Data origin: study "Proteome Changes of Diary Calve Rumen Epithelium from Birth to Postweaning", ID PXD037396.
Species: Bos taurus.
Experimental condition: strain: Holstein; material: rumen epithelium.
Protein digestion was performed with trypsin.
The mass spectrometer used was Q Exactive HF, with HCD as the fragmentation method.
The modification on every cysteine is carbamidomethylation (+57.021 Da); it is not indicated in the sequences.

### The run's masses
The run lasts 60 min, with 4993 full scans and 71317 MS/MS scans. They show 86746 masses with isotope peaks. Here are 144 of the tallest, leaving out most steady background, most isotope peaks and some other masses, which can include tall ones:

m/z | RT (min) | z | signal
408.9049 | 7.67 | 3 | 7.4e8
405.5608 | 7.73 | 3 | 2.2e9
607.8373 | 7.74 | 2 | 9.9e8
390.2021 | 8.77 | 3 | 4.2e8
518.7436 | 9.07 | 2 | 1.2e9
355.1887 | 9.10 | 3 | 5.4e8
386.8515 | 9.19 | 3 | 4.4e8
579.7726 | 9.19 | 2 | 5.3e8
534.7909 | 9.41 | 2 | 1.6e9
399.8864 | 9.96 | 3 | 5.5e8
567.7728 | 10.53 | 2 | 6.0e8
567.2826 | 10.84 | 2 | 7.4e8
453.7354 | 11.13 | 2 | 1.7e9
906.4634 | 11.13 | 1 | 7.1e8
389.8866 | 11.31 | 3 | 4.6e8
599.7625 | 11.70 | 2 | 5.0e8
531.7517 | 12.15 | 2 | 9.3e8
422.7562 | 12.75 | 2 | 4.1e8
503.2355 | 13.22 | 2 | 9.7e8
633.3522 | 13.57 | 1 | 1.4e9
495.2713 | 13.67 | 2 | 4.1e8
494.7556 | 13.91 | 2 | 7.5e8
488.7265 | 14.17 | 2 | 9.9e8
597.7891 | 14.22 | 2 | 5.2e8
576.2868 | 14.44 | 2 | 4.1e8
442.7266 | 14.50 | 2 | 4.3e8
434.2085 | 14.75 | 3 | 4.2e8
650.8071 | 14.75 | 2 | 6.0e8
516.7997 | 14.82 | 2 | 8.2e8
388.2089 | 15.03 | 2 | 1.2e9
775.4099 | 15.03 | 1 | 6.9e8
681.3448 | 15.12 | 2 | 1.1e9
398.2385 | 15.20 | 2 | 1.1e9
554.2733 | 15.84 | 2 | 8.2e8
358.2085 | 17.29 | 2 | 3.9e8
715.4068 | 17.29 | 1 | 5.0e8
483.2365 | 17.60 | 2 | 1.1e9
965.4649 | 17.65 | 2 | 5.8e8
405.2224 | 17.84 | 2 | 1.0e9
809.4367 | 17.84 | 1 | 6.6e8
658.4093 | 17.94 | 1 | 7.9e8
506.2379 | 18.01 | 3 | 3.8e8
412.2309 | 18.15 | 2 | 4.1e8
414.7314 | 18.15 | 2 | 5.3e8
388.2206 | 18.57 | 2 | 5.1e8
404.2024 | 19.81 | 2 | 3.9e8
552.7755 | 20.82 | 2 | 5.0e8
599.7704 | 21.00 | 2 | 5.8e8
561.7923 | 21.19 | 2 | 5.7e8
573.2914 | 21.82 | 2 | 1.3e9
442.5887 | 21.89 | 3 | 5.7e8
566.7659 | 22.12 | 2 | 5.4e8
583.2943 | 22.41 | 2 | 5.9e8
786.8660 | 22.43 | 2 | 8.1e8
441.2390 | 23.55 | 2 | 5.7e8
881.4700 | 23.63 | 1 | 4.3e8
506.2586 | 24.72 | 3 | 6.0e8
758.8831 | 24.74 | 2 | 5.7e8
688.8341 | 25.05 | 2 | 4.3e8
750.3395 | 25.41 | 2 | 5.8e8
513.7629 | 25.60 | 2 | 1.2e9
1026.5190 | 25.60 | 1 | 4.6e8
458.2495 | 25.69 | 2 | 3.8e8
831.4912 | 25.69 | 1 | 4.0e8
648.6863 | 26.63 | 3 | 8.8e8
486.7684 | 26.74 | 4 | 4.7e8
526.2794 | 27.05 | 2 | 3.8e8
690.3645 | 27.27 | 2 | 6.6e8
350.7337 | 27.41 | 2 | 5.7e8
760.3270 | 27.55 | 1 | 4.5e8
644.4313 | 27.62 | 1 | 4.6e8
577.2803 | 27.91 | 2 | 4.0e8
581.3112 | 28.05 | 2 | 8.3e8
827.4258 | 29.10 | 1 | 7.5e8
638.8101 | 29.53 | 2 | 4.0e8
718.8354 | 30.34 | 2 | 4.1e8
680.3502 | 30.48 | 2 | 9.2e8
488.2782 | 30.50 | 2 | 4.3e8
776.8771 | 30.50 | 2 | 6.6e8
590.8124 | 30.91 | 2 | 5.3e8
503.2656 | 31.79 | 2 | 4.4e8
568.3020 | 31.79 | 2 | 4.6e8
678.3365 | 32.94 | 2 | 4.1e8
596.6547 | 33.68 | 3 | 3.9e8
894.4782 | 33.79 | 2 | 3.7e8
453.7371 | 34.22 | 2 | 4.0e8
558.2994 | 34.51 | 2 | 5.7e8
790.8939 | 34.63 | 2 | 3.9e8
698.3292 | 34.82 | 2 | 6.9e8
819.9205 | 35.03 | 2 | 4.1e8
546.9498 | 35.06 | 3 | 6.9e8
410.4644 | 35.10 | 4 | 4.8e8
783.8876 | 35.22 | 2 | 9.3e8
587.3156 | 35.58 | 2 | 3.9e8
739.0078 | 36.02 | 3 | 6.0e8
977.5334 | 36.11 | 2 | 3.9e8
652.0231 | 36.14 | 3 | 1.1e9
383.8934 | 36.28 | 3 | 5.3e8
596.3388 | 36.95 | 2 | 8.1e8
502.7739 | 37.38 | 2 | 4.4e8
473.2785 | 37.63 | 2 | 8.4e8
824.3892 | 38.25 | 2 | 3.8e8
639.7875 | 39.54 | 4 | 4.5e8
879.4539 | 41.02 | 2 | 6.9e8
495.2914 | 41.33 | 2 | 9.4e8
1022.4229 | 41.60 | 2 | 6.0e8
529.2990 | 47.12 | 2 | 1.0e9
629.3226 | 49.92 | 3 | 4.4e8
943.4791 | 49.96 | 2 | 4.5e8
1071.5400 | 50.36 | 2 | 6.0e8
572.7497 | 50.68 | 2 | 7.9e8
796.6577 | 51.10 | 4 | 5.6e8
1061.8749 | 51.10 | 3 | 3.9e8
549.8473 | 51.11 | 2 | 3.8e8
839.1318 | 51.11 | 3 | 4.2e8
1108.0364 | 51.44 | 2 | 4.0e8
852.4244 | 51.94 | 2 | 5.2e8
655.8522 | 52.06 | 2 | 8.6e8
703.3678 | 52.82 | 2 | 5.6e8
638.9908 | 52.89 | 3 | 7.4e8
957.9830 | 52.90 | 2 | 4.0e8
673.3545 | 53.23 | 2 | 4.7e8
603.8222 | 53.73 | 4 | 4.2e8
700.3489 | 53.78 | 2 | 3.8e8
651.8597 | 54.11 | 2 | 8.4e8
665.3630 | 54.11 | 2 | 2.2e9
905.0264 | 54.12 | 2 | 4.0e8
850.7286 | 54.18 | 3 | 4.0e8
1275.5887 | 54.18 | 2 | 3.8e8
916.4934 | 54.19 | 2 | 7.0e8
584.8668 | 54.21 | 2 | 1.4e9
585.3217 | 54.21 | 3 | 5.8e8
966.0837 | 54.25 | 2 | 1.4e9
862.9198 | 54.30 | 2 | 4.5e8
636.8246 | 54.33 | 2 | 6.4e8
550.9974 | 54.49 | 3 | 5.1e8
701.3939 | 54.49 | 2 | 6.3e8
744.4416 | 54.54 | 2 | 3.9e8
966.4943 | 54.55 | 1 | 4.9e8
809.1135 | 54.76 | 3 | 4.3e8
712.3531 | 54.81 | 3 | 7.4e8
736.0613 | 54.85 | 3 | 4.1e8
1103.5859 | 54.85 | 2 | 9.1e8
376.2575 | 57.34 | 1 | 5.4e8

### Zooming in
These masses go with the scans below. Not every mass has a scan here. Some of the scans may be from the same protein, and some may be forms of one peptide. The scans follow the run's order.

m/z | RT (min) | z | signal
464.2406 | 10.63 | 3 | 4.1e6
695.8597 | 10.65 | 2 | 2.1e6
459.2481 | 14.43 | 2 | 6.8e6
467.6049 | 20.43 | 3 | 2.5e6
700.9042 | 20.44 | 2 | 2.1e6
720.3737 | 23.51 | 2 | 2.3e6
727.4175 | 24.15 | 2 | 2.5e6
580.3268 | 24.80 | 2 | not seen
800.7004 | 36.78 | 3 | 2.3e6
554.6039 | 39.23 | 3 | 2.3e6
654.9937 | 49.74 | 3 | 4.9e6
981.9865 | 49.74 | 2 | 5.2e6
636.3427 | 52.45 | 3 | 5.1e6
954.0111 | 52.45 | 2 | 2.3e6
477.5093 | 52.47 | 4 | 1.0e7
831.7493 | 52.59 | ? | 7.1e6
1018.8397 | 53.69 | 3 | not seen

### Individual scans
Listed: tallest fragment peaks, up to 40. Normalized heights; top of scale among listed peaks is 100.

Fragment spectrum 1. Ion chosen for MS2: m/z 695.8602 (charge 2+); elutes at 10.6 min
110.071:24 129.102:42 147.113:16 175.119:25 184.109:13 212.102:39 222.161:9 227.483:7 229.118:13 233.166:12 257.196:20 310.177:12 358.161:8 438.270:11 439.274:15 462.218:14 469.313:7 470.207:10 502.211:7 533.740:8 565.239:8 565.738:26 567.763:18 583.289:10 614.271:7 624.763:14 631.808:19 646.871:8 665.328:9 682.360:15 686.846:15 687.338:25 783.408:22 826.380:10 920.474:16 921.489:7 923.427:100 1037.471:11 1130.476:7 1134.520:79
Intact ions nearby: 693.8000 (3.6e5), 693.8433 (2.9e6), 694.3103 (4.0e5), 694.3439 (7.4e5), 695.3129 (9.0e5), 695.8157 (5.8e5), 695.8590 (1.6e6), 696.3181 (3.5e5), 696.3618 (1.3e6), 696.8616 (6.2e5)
Peak annotations: 147.11 = y1+; 310.18 = y2+; 470.21 = y3+; 583.29 = y4+; 826.38 = y7+; 923.43 = y8+; 462.22 = y8++; 1037.47 = y9+; 1134.52 = y10+; 567.76 = y10++; 631.81 = y11++; 257.20 = b2+; 129.10 = y1-H2O+; 686.85 = prec-H2O++; 687.34 = prec-NH3++; 184.11 = int(PN-CO); 212.10 = int(PN)
Ranking: {"KKPNPGGELCYK": "99%"}
From: Tubulin tyrosine ligase like 12 (TTLL12, Q08E58)

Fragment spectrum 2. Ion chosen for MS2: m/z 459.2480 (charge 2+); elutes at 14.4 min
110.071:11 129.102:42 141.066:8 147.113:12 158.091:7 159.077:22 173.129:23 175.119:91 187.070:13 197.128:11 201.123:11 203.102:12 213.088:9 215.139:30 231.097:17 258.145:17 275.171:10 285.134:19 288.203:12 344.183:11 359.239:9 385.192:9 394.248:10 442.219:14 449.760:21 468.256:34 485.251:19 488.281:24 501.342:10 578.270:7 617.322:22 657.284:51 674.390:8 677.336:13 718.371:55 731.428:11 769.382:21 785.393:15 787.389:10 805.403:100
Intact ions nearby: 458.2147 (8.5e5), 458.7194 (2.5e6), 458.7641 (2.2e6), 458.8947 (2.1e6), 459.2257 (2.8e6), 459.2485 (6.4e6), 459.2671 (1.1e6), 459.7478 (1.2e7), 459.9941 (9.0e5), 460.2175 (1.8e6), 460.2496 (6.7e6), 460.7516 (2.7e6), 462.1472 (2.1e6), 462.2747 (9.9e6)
Peak annotations: 147.11 = y1+; 275.17 = y2+; 501.34 = y4+; 731.43 = y6+; 187.07 = b2+; 129.10 = y1-H2O+; 258.15 = y2-NH3+; 159.08 = a2+
Ranking: {"GETELIQK": "90%"}
From: Leucine-rich PPR motif-containing protein, mitochondrial (LRPPRC, A0AAA9SR44)

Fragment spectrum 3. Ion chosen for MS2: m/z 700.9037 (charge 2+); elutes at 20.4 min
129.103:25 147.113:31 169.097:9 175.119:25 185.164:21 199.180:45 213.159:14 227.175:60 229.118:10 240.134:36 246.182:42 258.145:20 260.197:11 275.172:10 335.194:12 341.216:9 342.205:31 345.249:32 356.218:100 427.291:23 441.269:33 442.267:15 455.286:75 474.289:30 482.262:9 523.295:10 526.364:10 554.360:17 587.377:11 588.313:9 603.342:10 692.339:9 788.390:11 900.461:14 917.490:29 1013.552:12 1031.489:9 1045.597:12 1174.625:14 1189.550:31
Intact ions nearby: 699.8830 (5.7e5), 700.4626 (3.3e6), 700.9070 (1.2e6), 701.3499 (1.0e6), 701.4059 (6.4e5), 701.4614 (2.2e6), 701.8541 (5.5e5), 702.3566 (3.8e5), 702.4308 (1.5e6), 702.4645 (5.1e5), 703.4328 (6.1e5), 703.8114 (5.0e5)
Peak annotations: 147.11 = y1+; 275.17 = y2+; 917.49 = y8+; 1045.60 = y9+; 523.30 = y9++; 1174.63 = y10+; 227.18 = b2+; 356.22 = b3+; 900.46 = b8+; 1013.55 = b9+; 129.10 = y1-H2O+; 258.15 = y2-NH3+; 199.18 = a2+
Ranking: {"LIEKGETELIQK": "99%"}
From: Leucine-rich PPR motif-containing protein, mitochondrial (LRPPRC, A0AAA9SR44)

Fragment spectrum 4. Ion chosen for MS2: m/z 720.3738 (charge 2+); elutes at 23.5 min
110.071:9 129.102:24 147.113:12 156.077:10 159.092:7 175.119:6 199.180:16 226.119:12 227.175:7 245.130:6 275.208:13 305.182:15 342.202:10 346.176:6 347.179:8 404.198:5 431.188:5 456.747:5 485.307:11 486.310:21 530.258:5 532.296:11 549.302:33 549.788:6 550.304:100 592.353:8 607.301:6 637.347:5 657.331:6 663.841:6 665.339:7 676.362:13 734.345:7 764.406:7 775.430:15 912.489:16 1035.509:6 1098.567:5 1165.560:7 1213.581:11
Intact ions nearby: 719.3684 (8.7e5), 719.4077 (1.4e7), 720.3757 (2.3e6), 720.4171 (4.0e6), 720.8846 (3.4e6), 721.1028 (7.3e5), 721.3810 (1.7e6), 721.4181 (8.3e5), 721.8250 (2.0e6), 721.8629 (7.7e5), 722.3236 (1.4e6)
Peak annotations: 156.08 = y1+; 431.19 = y4+; 530.26 = y5+; 1035.51 = y10+; 110.07 = imm H
Ranking: {"KYIATAYVVSSTH": "90%"}
From: Uridylate-specific endoribonuclease (ENDOU, A6QLQ8)

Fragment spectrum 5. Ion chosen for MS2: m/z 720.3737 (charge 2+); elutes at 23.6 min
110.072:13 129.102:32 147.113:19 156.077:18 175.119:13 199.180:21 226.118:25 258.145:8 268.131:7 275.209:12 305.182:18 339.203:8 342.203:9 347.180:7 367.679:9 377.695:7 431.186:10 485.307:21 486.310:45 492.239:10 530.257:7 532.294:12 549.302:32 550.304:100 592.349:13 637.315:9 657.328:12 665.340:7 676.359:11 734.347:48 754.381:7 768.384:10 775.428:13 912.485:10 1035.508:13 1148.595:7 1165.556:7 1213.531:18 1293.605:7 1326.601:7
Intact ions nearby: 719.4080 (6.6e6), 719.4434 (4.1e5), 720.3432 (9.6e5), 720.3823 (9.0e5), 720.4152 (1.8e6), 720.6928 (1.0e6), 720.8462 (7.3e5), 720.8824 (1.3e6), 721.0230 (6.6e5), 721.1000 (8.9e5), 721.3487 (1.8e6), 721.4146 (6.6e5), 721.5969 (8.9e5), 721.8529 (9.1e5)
Same precursor as scan 4 and at about the same time. Shared peaks include scan 4's y1+, y4+, y5+ and y10+.
Peak annotations: 156.08 = y1+; 431.19 = y4+; 530.26 = y5+; 1035.51 = y10+; 1148.60 = y11+; 110.07 = imm H
Ranking: {"KYIATAYVVSSTH": "90%"}
From: Uridylate-specific endoribonuclease (ENDOU, A6QLQ8)

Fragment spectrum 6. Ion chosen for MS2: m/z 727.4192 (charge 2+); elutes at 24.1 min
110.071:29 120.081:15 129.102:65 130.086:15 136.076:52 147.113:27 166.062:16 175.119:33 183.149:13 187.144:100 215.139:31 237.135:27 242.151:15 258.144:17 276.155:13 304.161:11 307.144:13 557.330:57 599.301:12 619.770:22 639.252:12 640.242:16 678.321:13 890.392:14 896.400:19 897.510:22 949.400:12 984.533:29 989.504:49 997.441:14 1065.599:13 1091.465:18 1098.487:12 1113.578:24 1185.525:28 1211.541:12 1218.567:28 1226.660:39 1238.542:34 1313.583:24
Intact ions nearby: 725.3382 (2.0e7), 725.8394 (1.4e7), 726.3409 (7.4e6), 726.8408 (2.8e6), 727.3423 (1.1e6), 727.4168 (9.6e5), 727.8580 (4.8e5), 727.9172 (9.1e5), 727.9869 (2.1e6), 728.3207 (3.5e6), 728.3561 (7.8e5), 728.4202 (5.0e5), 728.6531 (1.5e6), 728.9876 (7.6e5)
Peak annotations: 147.11 = y1+; 276.16 = y2+; 557.33 = y5+; 984.53 = y9+; 1113.58 = y10+; 1226.66 = y11+; 897.51 = b8+; 1065.60 = b10+; 129.10 = y1-H2O+; 130.09 = y1-NH3+; 258.14 = y2-H2O+
Ranking: {"KVIEGQLEPALEK": "99%"}
From: Leucine-rich PPR motif-containing protein, mitochondrial (LRPPRC, A0AAA9SR44)
Probable second peptide in the scan: YGDGEFTVQSTTGHCVHMR (3+), giving 175.12 = y1+; 896.40 = y7+; 997.44 = y8+; 1098.49 = y9+; 1185.53 = y10+; 1313.58 = y11+

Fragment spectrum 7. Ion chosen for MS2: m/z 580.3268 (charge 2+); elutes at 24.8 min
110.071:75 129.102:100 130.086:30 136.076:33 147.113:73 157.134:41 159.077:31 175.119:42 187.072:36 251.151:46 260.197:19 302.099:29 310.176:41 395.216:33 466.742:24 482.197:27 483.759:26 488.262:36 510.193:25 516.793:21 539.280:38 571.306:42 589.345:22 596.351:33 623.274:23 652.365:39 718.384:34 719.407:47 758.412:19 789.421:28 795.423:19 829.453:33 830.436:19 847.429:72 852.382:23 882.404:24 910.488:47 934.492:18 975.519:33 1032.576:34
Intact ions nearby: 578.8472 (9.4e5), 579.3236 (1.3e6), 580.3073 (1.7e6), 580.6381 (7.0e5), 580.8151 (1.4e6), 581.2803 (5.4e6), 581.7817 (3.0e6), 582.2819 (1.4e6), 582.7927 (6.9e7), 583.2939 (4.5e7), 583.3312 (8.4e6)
Peak annotations: 175.12 = y1+; 589.35 = y5+; 718.38 = y6+; 847.43 = y7+; 975.52 = y8+; 488.26 = y8++; 571.31 = b5+; 157.13 = a2+
Ranking: {"ALKEEGFPIR": "99%"}
From: Leucine-rich PPR motif-containing protein, mitochondrial (LRPPRC, A0AAA9SR44)

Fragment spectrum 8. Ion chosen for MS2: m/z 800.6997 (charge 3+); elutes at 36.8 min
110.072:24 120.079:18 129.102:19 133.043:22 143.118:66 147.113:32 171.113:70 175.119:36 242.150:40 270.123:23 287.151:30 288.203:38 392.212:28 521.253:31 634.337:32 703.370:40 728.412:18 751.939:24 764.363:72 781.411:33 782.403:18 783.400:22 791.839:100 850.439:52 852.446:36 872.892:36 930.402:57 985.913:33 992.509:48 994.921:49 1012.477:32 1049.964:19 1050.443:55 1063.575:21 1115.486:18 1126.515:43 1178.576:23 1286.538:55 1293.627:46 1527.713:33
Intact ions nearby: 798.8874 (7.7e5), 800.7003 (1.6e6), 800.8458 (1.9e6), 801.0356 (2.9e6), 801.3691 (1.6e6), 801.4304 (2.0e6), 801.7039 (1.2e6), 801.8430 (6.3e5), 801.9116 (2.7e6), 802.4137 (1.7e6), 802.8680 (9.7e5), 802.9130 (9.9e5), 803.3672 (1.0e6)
Peak annotations: 175.12 = y1+; 288.20 = y2+; 703.37 = y6+; 850.44 = y7+; 1178.58 = y10+; 1527.71 = y13+; 764.36 = y13++; 872.89 = y15++; 930.40 = y16++; 994.92 = y17++; 1115.49 = y19++; 171.11 = b2+; 985.91 = y17-H2O++; 1050.44 = y18-NH3++; 143.12 = a2+; 242.15 = int(LQ); 110.07 = imm H; 120.08 = imm F; 133.04 = imm C(cam)
Ranking: {"AVLQEN(deam)GCPHDDNVFSQAELR": "99%"}
From: Leucine-rich PPR motif-containing protein, mitochondrial (LRPPRC, A0AAA9SR44)

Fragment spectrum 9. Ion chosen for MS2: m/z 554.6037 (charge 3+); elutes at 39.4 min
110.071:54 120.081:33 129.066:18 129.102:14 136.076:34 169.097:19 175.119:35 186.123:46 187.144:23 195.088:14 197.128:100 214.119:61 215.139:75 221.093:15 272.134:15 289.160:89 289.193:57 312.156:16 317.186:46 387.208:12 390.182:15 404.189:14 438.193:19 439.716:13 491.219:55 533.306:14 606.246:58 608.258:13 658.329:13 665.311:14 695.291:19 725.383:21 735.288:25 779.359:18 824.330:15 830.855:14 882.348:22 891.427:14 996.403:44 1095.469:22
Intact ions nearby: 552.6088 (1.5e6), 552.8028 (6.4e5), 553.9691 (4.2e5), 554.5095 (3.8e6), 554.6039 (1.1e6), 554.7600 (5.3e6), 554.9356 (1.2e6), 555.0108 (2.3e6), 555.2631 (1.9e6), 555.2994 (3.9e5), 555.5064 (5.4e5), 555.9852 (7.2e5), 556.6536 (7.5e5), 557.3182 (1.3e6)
Peak annotations: 175.12 = y1+; 608.26 = y5+; 695.29 = y6+; 824.33 = y7+; 725.38 = b7+
Ranking: {"KPGLEEAIESACAMR": "90%"}
From: Isoleucine--tRNA ligase, mitochondrial (IARS2, G3MWG4)
Probable second peptide in the scan: EIVNVGHSFHVNFEDSDNR (4+), giving 289.16 = y2+; 404.19 = y3+; 491.22 = y4+; 606.25 = y5+; 735.29 = y6+; 882.35 = y7+

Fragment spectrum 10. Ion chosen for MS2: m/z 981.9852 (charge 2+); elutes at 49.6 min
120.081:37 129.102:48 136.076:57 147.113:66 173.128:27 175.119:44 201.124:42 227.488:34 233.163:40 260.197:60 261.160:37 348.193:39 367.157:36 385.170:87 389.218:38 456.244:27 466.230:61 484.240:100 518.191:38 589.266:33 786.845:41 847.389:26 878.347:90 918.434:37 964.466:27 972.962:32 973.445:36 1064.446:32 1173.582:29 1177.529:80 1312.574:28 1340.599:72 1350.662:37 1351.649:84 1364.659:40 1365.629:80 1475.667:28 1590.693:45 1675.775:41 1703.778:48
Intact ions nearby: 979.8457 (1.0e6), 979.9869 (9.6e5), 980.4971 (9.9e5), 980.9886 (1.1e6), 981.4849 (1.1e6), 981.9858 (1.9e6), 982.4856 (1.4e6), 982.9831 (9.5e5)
Peak annotations: 147.11 = y1+; 260.20 = y2+; 261.16 = b2+; 1064.45 = b8+; 1177.53 = b9+; 589.27 = b9++; 1340.60 = b10+; 1590.69 = b12+; 1703.78 = b13+; 129.10 = y1-H2O+; 786.85 = b12-H2O++; 233.16 = a2+; 1675.78 = a13+; 120.08 = imm F; 136.08 = imm Y
Ranking: {"LFECDRDQLYYSLLK": "99%"}
From: Leucine-rich PPR motif-containing protein, mitochondrial (LRPPRC, A0AAA9SR44)

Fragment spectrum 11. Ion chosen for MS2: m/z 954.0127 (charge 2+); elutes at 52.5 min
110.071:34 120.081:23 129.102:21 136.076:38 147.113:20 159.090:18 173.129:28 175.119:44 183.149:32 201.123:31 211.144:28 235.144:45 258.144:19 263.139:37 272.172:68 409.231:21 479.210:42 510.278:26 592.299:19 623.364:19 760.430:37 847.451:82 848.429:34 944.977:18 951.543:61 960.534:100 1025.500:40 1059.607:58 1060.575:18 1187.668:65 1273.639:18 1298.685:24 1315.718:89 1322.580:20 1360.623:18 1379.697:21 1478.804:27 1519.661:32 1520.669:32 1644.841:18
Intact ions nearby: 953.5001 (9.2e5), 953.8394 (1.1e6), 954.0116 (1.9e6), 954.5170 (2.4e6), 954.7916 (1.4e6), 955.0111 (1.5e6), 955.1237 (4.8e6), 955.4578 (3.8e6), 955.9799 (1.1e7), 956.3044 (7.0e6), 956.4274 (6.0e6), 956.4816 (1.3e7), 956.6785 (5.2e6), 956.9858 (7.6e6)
Peak annotations: 175.12 = y1+; 272.17 = y2+; 409.23 = y3+; 510.28 = y4+; 623.36 = y5+; 760.43 = y6+; 847.45 = y7+; 960.53 = y8+; 1059.61 = y9+; 1187.67 = y10+; 1315.72 = y11+; 263.14 = b2+; 479.21 = b4+; 592.30 = b5+; 1060.58 = b9+; 1298.69 = y11-NH3+; 235.14 = a2+; 173.13 = int(LS-CO); 201.12 = int(LS); 110.07 = imm H; 136.08 = imm Y
Ranking: {"VYTDIQQVLSHLTHPR": "99%"}
From: Tubulin tyrosine ligase like 12 (TTLL12, Q08E58)

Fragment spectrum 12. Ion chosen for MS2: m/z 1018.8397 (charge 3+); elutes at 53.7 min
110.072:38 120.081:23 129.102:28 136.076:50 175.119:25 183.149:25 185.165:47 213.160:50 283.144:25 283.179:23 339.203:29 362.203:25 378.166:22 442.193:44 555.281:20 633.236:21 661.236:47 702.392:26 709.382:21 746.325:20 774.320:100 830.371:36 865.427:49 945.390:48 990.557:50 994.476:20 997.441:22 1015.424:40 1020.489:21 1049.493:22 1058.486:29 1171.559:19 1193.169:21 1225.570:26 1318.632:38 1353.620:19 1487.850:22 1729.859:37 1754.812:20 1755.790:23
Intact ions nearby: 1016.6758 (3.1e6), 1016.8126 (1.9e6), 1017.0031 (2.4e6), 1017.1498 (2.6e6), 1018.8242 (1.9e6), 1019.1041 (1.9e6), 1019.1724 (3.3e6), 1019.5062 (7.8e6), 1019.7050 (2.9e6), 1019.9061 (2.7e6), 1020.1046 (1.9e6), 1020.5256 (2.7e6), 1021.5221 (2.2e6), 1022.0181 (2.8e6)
Peak annotations: 175.12 = y1+; 830.37 = y6+; 945.39 = y7+; 1058.49 = y8+; 1171.56 = y9+; 1318.63 = y10+; 1729.86 = y14+; 865.43 = y14++; 213.16 = b2+; 1049.49 = y18-NH3++; 185.17 = a2+; 110.07 = imm H; 120.08 = imm F
Ranking: {"VIVTNENGLQAADPNSIFLIDHAWTCR": "90%"}
From: Tubulin tyrosine ligase like 12 (TTLL12, Q08E58)

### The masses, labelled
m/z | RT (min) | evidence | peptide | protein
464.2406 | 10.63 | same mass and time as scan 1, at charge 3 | KKPNPGGELCYK | TTLL12
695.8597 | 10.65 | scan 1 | KKPNPGGELCYK | TTLL12
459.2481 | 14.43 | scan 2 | GETELIQK | LRPPRC
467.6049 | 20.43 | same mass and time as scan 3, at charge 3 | LIEKGETELIQK | LRPPRC
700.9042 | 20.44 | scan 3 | LIEKGETELIQK | LRPPRC
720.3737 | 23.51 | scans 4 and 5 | KYIATAYVVSSTH | ENDOU
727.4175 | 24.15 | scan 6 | KVIEGQLEPALEK | LRPPRC
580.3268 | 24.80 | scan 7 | ALKEEGFPIR | LRPPRC
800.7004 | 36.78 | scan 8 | AVLQEN(deam)GCPHDDNVFSQAELR | LRPPRC
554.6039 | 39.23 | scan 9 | KPGLEEAIESACAMR | IARS2
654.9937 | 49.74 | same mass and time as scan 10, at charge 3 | LFECDRDQLYYSLLK | LRPPRC
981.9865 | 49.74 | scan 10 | LFECDRDQLYYSLLK | LRPPRC
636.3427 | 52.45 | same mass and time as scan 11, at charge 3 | VYTDIQQVLSHLTHPR | TTLL12
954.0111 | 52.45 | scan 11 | VYTDIQQVLSHLTHPR | TTLL12
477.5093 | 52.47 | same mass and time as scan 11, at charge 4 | VYTDIQQVLSHLTHPR | TTLL12
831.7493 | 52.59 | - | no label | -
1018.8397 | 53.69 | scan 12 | VIVTNENGLQAADPNSIFLIDHAWTCR | TTLL12

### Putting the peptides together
- Scans 1, 11 and 12: 3 peptides of Tubulin tyrosine ligase like 12 (TTLL12, Q08E58). These scans cover residues 100-138 and 318-333 of its 655 residues.
- Scans 2, 3, 6, 7, 8 and 10: 6 peptides of Leucine-rich PPR motif-containing protein, mitochondrial (LRPPRC, A0AAA9SR44). These scans cover residues 430-439, 494-514, 876-887, 960-974 and 1234-1246 of its 1404 residues.